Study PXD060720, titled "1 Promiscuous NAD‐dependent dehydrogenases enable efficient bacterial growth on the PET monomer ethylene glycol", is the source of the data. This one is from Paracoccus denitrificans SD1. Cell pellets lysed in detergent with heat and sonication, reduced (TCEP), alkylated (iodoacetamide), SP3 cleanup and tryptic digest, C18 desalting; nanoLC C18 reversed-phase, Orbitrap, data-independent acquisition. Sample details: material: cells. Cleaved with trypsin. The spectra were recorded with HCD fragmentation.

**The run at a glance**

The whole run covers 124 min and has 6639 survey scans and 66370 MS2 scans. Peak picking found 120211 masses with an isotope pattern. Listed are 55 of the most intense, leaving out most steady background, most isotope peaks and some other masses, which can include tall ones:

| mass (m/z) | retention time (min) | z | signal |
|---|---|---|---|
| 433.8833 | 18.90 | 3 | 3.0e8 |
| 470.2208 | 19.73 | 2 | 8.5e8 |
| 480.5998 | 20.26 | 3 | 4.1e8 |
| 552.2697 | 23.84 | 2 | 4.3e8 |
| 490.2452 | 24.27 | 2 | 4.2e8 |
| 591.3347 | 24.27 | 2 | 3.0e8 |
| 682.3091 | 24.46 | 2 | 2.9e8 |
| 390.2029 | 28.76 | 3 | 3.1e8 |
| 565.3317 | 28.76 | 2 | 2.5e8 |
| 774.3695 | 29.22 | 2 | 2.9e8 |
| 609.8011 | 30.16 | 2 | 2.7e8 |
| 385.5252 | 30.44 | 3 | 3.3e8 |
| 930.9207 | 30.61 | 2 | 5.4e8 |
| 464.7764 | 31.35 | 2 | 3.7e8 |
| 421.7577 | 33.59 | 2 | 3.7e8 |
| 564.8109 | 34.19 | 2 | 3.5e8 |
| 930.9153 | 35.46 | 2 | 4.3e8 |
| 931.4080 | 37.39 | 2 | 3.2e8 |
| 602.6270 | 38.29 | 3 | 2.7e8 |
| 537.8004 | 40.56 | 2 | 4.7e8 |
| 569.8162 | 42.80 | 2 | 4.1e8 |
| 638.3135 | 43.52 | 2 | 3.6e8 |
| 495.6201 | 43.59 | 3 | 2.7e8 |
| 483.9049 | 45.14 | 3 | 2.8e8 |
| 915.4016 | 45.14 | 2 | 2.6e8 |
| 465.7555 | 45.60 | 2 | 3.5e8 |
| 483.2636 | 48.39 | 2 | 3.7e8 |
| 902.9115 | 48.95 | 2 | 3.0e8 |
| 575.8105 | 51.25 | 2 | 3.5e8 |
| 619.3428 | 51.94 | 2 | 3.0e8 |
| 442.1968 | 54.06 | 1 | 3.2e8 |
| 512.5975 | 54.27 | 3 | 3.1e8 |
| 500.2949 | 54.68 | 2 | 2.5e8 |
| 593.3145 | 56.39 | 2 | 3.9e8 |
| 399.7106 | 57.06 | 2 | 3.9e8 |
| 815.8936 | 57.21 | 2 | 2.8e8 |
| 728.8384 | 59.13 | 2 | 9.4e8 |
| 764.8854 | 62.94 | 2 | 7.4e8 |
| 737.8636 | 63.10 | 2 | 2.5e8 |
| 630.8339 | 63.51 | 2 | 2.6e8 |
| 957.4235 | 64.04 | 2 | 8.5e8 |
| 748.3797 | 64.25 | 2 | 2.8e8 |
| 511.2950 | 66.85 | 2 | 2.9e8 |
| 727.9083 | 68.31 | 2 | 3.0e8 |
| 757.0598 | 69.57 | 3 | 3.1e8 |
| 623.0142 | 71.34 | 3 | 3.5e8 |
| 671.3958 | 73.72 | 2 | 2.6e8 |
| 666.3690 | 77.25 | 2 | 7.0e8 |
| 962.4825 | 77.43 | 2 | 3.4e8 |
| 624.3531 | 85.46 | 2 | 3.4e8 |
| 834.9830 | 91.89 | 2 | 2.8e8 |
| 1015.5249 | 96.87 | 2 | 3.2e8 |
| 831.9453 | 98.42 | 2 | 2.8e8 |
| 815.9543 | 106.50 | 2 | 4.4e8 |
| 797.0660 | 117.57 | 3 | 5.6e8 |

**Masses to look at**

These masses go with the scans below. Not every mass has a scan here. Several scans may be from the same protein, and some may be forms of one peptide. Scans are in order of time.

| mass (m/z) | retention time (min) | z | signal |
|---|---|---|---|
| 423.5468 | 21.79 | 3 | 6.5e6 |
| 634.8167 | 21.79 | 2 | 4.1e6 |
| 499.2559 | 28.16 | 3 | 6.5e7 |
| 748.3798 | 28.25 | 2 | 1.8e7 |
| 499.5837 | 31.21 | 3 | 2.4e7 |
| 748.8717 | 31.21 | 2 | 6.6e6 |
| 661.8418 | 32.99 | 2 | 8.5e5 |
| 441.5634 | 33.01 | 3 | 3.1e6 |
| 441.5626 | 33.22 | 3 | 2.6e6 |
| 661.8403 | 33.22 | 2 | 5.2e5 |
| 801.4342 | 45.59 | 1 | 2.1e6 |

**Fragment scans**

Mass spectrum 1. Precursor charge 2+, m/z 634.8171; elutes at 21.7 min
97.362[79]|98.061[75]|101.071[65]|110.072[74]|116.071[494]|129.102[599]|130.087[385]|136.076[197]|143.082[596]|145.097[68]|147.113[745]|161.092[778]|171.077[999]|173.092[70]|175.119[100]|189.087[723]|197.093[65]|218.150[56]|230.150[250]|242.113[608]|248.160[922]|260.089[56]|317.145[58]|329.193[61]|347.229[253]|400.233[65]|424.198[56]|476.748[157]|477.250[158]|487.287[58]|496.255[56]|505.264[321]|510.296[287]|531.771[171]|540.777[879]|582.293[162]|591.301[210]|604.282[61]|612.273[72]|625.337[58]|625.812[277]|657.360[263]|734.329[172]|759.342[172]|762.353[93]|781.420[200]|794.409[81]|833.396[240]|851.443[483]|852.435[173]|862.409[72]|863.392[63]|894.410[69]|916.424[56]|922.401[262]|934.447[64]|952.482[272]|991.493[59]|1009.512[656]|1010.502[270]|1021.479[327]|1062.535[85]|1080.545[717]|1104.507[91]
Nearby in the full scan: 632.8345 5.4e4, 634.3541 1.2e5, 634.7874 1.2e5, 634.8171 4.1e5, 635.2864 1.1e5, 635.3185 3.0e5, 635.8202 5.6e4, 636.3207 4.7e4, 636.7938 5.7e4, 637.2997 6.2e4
Marked peaks: {"y1": 147.11, "y2": 248.16, "y3": 347.23, "y4": 510.30, "y5": 657.36, "y7": 851.44, "y8": 952.48, "y8 2+": 476.75, "y9": 1009.51, "y9 2+": 505.26, "y10": 1080.55, "y10 2+": 540.78, "y11 2+": 591.30, "b2": 189.09, "b4": 317.15, "b7": 612.27, "b8": 759.34, "b9": 922.40, "b10": 1021.48, "y1-H2O": 129.10, "y1-NH3": 130.09, "y2-H2O": 230.15, "y9-H2O": 991.49, "y9-H2O 2+": 496.26, "y10-H2O": 1062.54, "y10-H2O 2+": 531.77, "y11-H2O 2+": 582.29, "b2-H2O": 171.08, "b3-H2O": 242.11, "b11-H2O": 1104.51, "a2": 161.09, "a9": 894.41, "parent-H2O 2+": 625.81, "int(TA-CO)": 145.10, "int(TA)": 173.09, "H immonium": 110.07, "Y immonium": 136.08, "y8 2+ isotope": 477.25}
Shortlist:
1. STAGTGHFYVTK (very high, 99%)

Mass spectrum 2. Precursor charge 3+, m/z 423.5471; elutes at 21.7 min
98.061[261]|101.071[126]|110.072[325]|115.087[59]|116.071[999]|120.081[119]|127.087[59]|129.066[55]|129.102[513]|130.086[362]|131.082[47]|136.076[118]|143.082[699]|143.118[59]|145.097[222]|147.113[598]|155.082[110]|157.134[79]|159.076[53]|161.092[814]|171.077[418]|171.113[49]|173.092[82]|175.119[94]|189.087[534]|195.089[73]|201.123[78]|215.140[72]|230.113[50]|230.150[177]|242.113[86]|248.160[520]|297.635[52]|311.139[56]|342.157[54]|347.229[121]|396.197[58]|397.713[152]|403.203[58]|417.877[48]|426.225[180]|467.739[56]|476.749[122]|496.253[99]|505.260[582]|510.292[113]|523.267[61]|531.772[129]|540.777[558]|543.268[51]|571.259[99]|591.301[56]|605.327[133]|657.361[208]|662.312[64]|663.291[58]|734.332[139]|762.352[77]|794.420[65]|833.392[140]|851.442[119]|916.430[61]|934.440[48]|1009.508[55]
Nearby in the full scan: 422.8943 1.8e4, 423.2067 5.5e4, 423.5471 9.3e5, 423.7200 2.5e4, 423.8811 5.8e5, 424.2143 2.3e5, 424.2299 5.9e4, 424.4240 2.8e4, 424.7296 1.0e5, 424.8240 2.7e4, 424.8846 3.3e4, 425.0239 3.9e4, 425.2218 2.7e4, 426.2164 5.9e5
The same neutral mass as scan 1, in a different charge state and at about the same time. The peaks in common include scan 1's y4, y5, y7, y8 2+, y9, y9 2+, y10 2+ and y11 2+.
Marked peaks: {"y1": 147.11, "y2": 248.16, "y3": 347.23, "y4": 510.29, "y5": 657.36, "y6": 794.42, "y6 2+": 397.71, "y7": 851.44, "y7 2+": 426.23, "y8 2+": 476.75, "y9": 1009.51, "y9 2+": 505.26, "y10 2+": 540.78, "y11 2+": 591.30, "b2": 189.09, "y1-H2O": 129.10, "y1-NH3": 130.09, "y2-H2O": 230.15, "y2-NH3 2+": 116.07, "y8-H2O 2+": 467.74, "y9-H2O 2+": 496.25, "y10-H2O 2+": 531.77, "b2-H2O": 171.08, "b3-H2O": 242.11, "b7-H2O 2+": 297.64, "a2": 161.09, "int(AG-CO)": 101.07, "int(AG)": 129.07, "int(GT-CO)": 131.08, "int(TA-CO)": 145.10, "int(TA-H2O)": 155.08, "int(GT)": 159.08, "int(TA)": 173.09, "int(GH)": 195.09, "int(VT)": 201.12, "int(TAG)": 230.11, "int(FY)": 311.14, "int(GHF)": 342.16, "H immonium": 110.07, "F immonium": 120.08, "Y immonium": 136.08}
Shortlist:
1. STAGTGHFYVTK (very high, 99%)

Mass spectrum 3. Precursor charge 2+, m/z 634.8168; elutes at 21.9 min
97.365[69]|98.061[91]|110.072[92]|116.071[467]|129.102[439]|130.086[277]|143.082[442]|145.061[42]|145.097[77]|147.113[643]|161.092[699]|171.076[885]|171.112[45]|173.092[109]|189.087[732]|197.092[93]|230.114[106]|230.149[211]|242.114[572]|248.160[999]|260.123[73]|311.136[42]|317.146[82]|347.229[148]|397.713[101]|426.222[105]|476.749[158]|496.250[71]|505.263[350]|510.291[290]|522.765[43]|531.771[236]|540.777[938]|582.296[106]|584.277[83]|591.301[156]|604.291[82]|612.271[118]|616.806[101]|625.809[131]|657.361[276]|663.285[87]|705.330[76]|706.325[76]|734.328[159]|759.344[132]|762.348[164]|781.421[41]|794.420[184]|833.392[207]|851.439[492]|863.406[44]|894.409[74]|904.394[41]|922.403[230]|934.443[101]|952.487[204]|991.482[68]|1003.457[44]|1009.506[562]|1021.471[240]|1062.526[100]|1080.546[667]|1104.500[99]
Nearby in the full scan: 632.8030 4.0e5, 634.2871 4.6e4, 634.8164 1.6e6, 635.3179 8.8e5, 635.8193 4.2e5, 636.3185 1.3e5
Same neutral mass as scan 2, at another charge and at about the same time. The peaks in common include scan 2's y6 2+, y7, y7 2+, y8 2+, y9, y9 2+, y10 2+ and y11 2+.
Marked peaks: {"y1": 147.11, "y2": 248.16, "y3": 347.23, "y4": 510.29, "y5": 657.36, "y6": 794.42, "y6 2+": 397.71, "y7": 851.44, "y7 2+": 426.22, "y8": 952.49, "y8 2+": 476.75, "y9": 1009.51, "y9 2+": 505.26, "y10": 1080.55, "y10 2+": 540.78, "y11 2+": 591.30, "b2": 189.09, "b3": 260.12, "b4": 317.15, "b7": 612.27, "b8": 759.34, "b9": 922.40, "b10": 1021.47, "y1-H2O": 129.10, "y1-NH3": 130.09, "y2-H2O": 230.15, "y9-H2O 2+": 496.25, "y10-H2O": 1062.53, "y10-H2O 2+": 531.77, "y11-H2O 2+": 582.30, "b2-H2O": 171.08, "b3-H2O": 242.11, "b9-H2O": 904.39, "b10-H2O": 1003.46, "b11-H2O": 1104.50, "a2": 161.09, "a7": 584.28, "a9": 894.41, "parent-H2O 2+": 625.81, "int(TA-CO)": 145.10, "int(TA)": 173.09, "int(TAG)": 230.11, "int(FY)": 311.14, "H immonium": 110.07}
Shortlist:
1. STAGTGHFYVTK (very high, 99%)

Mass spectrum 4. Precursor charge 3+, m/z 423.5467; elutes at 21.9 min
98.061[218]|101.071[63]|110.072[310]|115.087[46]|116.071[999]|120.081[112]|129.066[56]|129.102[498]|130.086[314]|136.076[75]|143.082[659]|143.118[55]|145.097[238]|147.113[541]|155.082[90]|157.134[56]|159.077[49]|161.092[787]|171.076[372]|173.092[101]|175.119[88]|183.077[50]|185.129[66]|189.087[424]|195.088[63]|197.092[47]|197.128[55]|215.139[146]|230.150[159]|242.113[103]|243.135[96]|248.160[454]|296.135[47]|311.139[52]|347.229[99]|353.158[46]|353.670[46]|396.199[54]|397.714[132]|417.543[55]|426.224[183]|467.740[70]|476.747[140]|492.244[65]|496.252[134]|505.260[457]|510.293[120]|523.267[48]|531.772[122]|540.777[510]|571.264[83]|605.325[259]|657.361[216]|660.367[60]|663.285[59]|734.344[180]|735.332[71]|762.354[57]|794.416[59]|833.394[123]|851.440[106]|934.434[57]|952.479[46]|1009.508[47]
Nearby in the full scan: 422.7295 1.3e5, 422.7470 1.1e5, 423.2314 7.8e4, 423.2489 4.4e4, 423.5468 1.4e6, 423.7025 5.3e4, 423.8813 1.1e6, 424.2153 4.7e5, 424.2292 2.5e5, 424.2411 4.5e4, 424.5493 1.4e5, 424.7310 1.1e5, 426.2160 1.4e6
The same neutral mass as scan 3, at another charge and at about the same time. Shared peaks include scan 3's y6, y6 2+, y7, y7 2+, y8 2+, y9, y9 2+ and y10 2+.
Marked peaks: {"y1": 147.11, "y2": 248.16, "y3": 347.23, "y4": 510.29, "y5": 657.36, "y6": 794.42, "y6 2+": 397.71, "y7": 851.44, "y7 2+": 426.22, "y8 2+": 476.75, "y9": 1009.51, "y9 2+": 505.26, "y10 2+": 540.78, "b2": 189.09, "y1-H2O": 129.10, "y1-NH3": 130.09, "y2-H2O": 230.15, "y2-NH3 2+": 116.07, "y8-H2O 2+": 467.74, "y9-H2O 2+": 496.25, "y10-H2O 2+": 531.77, "b2-H2O": 171.08, "b3-H2O": 242.11, "a2": 161.09, "parent-H2O 3+": 417.54, "int(AG-CO)": 101.07, "int(AG)": 129.07, "int(TA-CO)": 145.10, "int(TA-H2O)": 155.08, "int(GT)": 159.08, "int(TA)": 173.09, "int(GH)": 195.09, "int(TGH)": 296.14, "int(FY)": 311.14, "int(GTGH)": 353.16, "H immonium": 110.07, "F immonium": 120.08, "Y immonium": 136.08}
Shortlist:
1. STAGTGHFYVTK (very high, 99%)

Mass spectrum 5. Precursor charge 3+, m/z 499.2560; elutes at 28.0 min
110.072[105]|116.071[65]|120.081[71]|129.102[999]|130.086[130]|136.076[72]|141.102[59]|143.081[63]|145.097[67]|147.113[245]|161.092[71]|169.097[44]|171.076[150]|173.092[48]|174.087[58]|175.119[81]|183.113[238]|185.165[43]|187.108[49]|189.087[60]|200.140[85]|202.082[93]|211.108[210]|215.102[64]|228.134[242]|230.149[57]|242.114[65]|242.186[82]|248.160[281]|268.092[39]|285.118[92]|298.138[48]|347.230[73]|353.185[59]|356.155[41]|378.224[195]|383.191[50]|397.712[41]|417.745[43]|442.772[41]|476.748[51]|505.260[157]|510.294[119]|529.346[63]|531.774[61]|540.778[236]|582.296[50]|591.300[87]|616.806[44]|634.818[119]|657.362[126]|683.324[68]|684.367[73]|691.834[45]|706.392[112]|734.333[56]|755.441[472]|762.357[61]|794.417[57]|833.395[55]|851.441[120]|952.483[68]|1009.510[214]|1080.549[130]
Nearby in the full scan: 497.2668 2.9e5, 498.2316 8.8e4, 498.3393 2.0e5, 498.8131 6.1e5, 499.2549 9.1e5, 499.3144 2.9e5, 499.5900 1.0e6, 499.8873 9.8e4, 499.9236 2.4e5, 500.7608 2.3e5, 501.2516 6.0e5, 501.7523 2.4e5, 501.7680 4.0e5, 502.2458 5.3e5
Relative to scan 1, the neutral mass is about 227.13 Da heavier. The peaks in common include scan 1's y7, y8, y8 2+, y9, y9 2+, y10, y10 2+ and y11 2+.
Marked peaks: {"y1": 147.11, "y2": 248.16, "y3": 347.23, "y4": 510.29, "y5": 657.36, "y6": 794.42, "y6 2+": 397.71, "y7": 851.44, "y8": 952.48, "y8 2+": 476.75, "y9": 1009.51, "y9 2+": 505.26, "y10": 1080.55, "y10 2+": 540.78, "y11 2+": 591.30, "y12 2+": 634.82, "y13 2+": 691.83, "b2": 228.13, "y1-H2O": 129.10, "y1-NH3": 130.09, "y2-H2O": 230.15, "y2-NH3 2+": 116.07, "y10-H2O 2+": 531.77, "y11-H2O 2+": 582.30, "y13-NH3 2+": 683.32, "b2-NH3": 211.11, "b3-NH3": 298.14, "a2": 200.14, "int(TA-CO)": 145.10, "int(ST-CO)": 161.09, "int(ST-H2O)": 171.08, "int(TA)": 173.09, "int(NS-CO)": 174.09, "int(ST)": 189.09, "int(NS)": 202.08, "H immonium": 110.07, "F immonium": 120.08, "Y immonium": 136.08}
Shortlist:
1. LNSTAGTGHFYVTK (very high, 99%)

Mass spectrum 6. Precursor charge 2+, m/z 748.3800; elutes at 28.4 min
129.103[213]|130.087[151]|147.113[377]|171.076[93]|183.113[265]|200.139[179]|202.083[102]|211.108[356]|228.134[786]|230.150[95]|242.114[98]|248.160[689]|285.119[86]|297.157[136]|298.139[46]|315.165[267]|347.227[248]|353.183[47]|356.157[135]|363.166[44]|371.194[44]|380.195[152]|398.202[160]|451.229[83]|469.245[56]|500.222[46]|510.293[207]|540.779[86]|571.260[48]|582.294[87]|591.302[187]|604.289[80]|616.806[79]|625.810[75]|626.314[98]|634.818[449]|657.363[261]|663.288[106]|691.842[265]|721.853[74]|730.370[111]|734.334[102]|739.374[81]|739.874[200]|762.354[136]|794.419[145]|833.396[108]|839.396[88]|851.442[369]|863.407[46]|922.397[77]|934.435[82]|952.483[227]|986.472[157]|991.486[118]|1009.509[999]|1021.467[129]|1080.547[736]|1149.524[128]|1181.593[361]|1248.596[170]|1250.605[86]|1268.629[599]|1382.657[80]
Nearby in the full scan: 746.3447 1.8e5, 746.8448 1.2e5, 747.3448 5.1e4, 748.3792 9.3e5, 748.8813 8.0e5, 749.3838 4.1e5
Same neutral mass as scan 5, at another charge and at about the same time. Recurring here: scan 5's y7, y8, y9, y10, y10 2+, y11 2+, y12 2+ and y13 2+.
Marked peaks: {"y1": 147.11, "y2": 248.16, "y3": 347.23, "y4": 510.29, "y5": 657.36, "y6": 794.42, "y7": 851.44, "y8": 952.48, "y9": 1009.51, "y10": 1080.55, "y10 2+": 540.78, "y11": 1181.59, "y11 2+": 591.30, "y12": 1268.63, "y12 2+": 634.82, "y13": 1382.66, "y13 2+": 691.84, "b2": 228.13, "b3": 315.17, "b9": 839.40, "b10": 986.47, "b11": 1149.52, "b12": 1248.60, "y1-H2O": 129.10, "y1-NH3": 130.09, "y2-H2O": 230.15, "y9-H2O": 991.49, "y11-H2O 2+": 582.29, "y12-H2O": 1250.61, "y12-H2O 2+": 625.81, "y12-NH3 2+": 626.31, "b2-NH3": 211.11, "b3-H2O": 297.16, "b3-NH3": 298.14, "b4-H2O": 398.20, "b5-H2O": 469.25, "a2": 200.14, "parent-H2O 2+": 739.37, "parent-NH3 2+": 739.87, "int(NS)": 202.08}
Shortlist:
1. LNSTAGTGHFYVTK (very high, 99%)

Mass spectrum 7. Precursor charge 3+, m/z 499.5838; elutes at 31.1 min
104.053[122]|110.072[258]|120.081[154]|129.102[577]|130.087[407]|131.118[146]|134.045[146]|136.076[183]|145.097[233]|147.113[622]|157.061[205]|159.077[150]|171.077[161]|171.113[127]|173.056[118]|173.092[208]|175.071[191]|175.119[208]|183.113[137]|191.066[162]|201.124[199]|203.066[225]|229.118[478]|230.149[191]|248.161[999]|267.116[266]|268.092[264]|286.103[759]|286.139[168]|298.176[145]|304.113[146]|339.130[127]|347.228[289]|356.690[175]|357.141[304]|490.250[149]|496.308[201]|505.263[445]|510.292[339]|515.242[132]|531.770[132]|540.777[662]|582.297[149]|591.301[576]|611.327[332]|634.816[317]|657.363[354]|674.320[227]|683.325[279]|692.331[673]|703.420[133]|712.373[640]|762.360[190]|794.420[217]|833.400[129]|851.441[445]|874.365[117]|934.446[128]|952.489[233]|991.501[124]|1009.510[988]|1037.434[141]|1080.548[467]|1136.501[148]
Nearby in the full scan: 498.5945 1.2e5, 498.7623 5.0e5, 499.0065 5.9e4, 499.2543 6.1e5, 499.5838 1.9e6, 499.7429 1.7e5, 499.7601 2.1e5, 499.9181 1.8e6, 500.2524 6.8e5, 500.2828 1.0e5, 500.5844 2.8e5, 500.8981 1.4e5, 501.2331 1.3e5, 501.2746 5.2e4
Relative to scan 5, this peptide measures about 0.98 Da heavier. Recurring here: scan 5's y7, y8, y9, y9 2+, y10, y10 2+, y11 2+ and y12 2+. Shifted by that mass, divided by the ion's charge: scan 5's b2 to 229.12, y13 2+ to 692.33.
Marked peaks: {"y1": 147.11, "y2": 248.16, "y3": 347.23, "y4": 510.29, "y5": 657.36, "y6": 794.42, "y7": 851.44, "y8": 952.49, "y9": 1009.51, "y9 2+": 505.26, "y10": 1080.55, "y10 2+": 540.78, "y11 2+": 591.30, "y12 2+": 634.82, "y13 2+": 692.33, "b2": 229.12, "y1-H2O": 129.10, "y1-NH3": 130.09, "y2-H2O": 230.15, "y9-H2O": 991.50, "y10-H2O 2+": 531.77, "y11-H2O 2+": 582.30, "y13-H2O 2+": 683.33, "a2": 201.12, "int(TA-CO)": 145.10, "int(GT)": 159.08, "int(TA)": 173.09, "int(N[+0.9840]S-CO)": 175.07, "int(N[+0.9840]S)": 203.07, "int(N[+0.9840]ST-H2O)": 286.10, "int(N[+0.9840]ST)": 304.11, "H immonium": 110.07, "F immonium": 120.08, "Y immonium": 136.08}
Shortlist:
1. LN[+0.9840]STAGTGHFYVTK (very high, 99%)

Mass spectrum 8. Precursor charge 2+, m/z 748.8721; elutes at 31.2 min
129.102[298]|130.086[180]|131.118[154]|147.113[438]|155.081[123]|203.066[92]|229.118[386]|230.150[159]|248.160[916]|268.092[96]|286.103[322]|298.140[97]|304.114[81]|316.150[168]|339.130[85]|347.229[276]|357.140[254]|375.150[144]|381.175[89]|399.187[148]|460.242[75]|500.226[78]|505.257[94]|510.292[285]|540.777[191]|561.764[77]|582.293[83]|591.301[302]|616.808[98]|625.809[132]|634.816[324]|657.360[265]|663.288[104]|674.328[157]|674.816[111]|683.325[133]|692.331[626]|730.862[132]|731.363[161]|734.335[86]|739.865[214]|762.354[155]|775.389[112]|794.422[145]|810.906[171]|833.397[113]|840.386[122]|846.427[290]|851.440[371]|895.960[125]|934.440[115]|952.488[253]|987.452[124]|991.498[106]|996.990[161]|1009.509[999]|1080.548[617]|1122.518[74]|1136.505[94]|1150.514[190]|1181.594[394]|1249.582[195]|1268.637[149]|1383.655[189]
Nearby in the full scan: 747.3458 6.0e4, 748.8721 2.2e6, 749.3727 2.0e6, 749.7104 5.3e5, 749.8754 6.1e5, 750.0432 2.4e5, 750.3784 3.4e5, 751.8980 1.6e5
The same neutral mass as scan 7, in a different charge state and at about the same time. Shared peaks include that scan's y8, y9, y9 2+, y10, y10 2+, y11 2+, y12 2+ and y13 2+.
Marked peaks: {"y1": 147.11, "y2": 248.16, "y3": 347.23, "y4": 510.29, "y5": 657.36, "y6": 794.42, "y7": 851.44, "y8": 952.49, "y9": 1009.51, "y9 2+": 505.26, "y10": 1080.55, "y10 2+": 540.78, "y11": 1181.59, "y11 2+": 591.30, "y12": 1268.64, "y12 2+": 634.82, "y13": 1383.66, "y13 2+": 692.33, "b2": 229.12, "b3": 316.15, "b9": 840.39, "b10": 987.45, "b11": 1150.51, "b12": 1249.58, "y1-H2O": 129.10, "y1-NH3": 130.09, "y2-H2O": 230.15, "y9-H2O": 991.50, "y11-H2O 2+": 582.29, "y12-H2O 2+": 625.81, "y13-H2O 2+": 683.33, "b3-H2O": 298.14, "b4-H2O": 399.19, "a11": 1122.52, "parent-H2O 2+": 739.87, "int(N[+0.9840]S)": 203.07, "int(N[+0.9840]ST-H2O)": 286.10, "int(N[+0.9840]ST)": 304.11, "int(N[+0.9840]STA)": 375.15}
Shortlist:
1. LN[+0.9840]STAGTGHFYVTK (very high, 99%)

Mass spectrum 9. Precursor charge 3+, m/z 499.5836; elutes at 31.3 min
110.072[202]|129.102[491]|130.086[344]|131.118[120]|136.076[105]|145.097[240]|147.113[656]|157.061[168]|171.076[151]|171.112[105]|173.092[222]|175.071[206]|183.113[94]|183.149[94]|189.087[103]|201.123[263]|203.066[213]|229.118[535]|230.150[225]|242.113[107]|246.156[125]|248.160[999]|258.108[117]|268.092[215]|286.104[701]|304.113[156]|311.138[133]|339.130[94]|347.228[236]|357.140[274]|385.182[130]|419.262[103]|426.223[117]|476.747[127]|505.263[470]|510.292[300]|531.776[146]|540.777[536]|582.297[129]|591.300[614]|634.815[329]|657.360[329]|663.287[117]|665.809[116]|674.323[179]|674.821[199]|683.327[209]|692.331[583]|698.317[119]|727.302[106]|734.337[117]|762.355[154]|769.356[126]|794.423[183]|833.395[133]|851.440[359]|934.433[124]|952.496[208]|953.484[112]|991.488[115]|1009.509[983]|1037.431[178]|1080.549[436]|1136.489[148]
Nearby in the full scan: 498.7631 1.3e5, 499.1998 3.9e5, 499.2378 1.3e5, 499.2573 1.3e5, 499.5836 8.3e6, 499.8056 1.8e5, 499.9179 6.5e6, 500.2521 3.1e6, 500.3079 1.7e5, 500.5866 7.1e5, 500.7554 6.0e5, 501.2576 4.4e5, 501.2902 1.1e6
Same precursor as scan 7 and at about the same time. The peaks in common include that scan's y8, y9, y9 2+, y10, y10 2+, y11 2+, y12 2+ and y13 2+.
Marked peaks: {"y1": 147.11, "y2": 248.16, "y3": 347.23, "y4": 510.29, "y5": 657.36, "y6": 794.42, "y7": 851.44, "y7 2+": 426.22, "y8": 952.50, "y8 2+": 476.75, "y9": 1009.51, "y9 2+": 505.26, "y10": 1080.55, "y10 2+": 540.78, "y11 2+": 591.30, "y12 2+": 634.82, "y13 2+": 692.33, "b2": 229.12, "y1-H2O": 129.10, "y1-NH3": 130.09, "y2-H2O": 230.15, "y10-H2O 2+": 531.78, "y11-H2O 2+": 582.30, "y13-H2O 2+": 683.33, "a2": 201.12, "int(TA-CO)": 145.10, "int(ST-H2O)": 171.08, "int(TA)": 173.09, "int(N[+0.9840]S-CO)": 175.07, "int(ST)": 189.09, "int(N[+0.9840]S)": 203.07, "int(N[+0.9840]ST-H2O)": 286.10, "int(N[+0.9840]ST)": 304.11, "int(FY)": 311.14, "H immonium": 110.07, "Y immonium": 136.08}
Shortlist:
1. LN[+0.9840]STAGTGHFYVTK (very high, 99%)

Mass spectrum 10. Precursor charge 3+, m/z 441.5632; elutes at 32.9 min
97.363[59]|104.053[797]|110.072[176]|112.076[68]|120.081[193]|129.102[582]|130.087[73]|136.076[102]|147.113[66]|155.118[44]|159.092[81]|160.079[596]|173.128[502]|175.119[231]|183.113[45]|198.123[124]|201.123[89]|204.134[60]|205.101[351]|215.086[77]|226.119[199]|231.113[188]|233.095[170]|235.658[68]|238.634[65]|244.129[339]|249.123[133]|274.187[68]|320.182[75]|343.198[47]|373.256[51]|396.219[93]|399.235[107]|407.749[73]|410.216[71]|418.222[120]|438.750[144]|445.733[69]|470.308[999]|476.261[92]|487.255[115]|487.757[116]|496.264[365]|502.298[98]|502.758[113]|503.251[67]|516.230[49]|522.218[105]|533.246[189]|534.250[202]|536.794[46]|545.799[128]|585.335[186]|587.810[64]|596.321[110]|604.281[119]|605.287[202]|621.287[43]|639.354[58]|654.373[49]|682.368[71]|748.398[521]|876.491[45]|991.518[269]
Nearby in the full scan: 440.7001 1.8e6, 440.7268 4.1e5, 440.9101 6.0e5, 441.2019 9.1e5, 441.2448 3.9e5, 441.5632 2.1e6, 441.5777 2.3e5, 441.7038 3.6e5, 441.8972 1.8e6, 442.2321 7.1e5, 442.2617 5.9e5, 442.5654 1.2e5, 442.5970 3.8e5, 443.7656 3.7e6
Marked peaks: {"y1": 175.12, "y2": 274.19, "y3": 373.26, "y4": 470.31, "y4 2+": 235.66, "y5": 585.34, "y6": 748.40, "y7": 876.49, "y7 2+": 438.75, "y8": 991.52, "y8 2+": 496.26, "y9 2+": 545.80, "y10 2+": 596.32, "b2": 233.10, "y8-H2O 2+": 487.26, "y9-H2O 2+": 536.79, "y10-NH3 2+": 587.81, "b2-H2O": 215.09, "a2": 205.10, "int(TV-CO)": 173.13, "int(TV-H2O)": 183.11, "int(TV)": 201.12, "int(N[+0.9840]K)": 244.13, "int(VN[+0.9840]K)": 343.20, "int(N[+0.9840]KYD)": 522.22, "M immonium": 104.05, "Y immonium": 136.08, "y8-H2O 2+ isotope": 487.76}
Shortlist:
1. MTVN[+0.9840]KYDPVVR (very high, 99%)

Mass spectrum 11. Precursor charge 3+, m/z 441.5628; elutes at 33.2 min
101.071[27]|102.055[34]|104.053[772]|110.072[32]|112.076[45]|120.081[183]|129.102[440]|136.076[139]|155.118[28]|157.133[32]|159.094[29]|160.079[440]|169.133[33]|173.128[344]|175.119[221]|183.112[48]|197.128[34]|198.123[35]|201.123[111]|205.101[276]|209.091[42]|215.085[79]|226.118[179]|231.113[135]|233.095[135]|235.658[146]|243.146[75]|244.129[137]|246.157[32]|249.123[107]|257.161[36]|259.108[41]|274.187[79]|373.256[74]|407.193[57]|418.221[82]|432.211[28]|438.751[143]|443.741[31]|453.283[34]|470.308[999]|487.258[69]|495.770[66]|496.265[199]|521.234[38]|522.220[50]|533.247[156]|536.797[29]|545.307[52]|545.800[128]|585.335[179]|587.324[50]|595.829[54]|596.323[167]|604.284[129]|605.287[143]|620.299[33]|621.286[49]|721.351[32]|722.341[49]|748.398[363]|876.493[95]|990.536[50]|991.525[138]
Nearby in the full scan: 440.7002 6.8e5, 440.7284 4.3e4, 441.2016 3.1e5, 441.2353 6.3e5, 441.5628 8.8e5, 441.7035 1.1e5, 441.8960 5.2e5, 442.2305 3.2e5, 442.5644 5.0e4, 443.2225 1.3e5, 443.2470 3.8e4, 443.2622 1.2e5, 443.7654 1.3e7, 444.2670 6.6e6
The same precursor as scan 10 and at about the same time. Recurring here: scan 10's y5, y6, y7, y7 2+, y8, y8 2+, y9 2+ and y10 2+.
Marked peaks: {"y1": 175.12, "y2": 274.19, "y3": 373.26, "y4": 470.31, "y4 2+": 235.66, "y5": 585.34, "y6": 748.40, "y7": 876.49, "y7 2+": 438.75, "y8": 991.53, "y8 2+": 496.27, "y9 2+": 545.80, "y10 2+": 596.32, "b2": 233.10, "y2-NH3": 257.16, "y4-NH3": 453.28, "y8-H2O 2+": 487.26, "y9-H2O 2+": 536.80, "b2-H2O": 215.09, "a2": 205.10, "int(PV-CO)": 169.13, "int(TV-CO)": 173.13, "int(TV-H2O)": 183.11, "int(PV)": 197.13, "int(TV)": 201.12, "int(N[+0.9840]K)": 244.13, "int(N[+0.9840]KY)": 407.19, "int(N[+0.9840]KYD)": 522.22, "M immonium": 104.05, "Y immonium": 136.08}
Shortlist:
1. MTVN[+0.9840]KYDPVVR (high, 95%)

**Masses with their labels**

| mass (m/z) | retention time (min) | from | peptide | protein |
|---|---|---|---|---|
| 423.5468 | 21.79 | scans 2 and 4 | STAGTGHFYVTK | rpmG |
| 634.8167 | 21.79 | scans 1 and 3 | STAGTGHFYVTK | rpmG |
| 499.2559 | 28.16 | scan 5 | LNSTAGTGHFYVTK | rpmG |
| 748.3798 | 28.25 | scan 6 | LNSTAGTGHFYVTK | rpmG |
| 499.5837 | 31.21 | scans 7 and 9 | LN[+0.9840]STAGTGHFYVTK | rpmG |
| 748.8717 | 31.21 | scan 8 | LN[+0.9840]STAGTGHFYVTK | rpmG |
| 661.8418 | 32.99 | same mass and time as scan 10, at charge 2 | MTVN[+0.9840]KYDPVVR | rpmG |
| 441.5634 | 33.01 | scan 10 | MTVN[+0.9840]KYDPVVR | rpmG |
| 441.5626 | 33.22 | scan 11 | MTVN[+0.9840]KYDPVVR | rpmG |
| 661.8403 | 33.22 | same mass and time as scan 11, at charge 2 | MTVN[+0.9840]KYDPVVR | rpmG |
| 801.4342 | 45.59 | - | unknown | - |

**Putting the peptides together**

- Scans 1, 2, 3, 4, 5, 6, 7, 8, 9, 10 and 11: 3 peptides of Large ribosomal subunit protein bL33 (rpmG, A1BA12). These scans cover residues 11-24 and 34-44 of its 55 residues.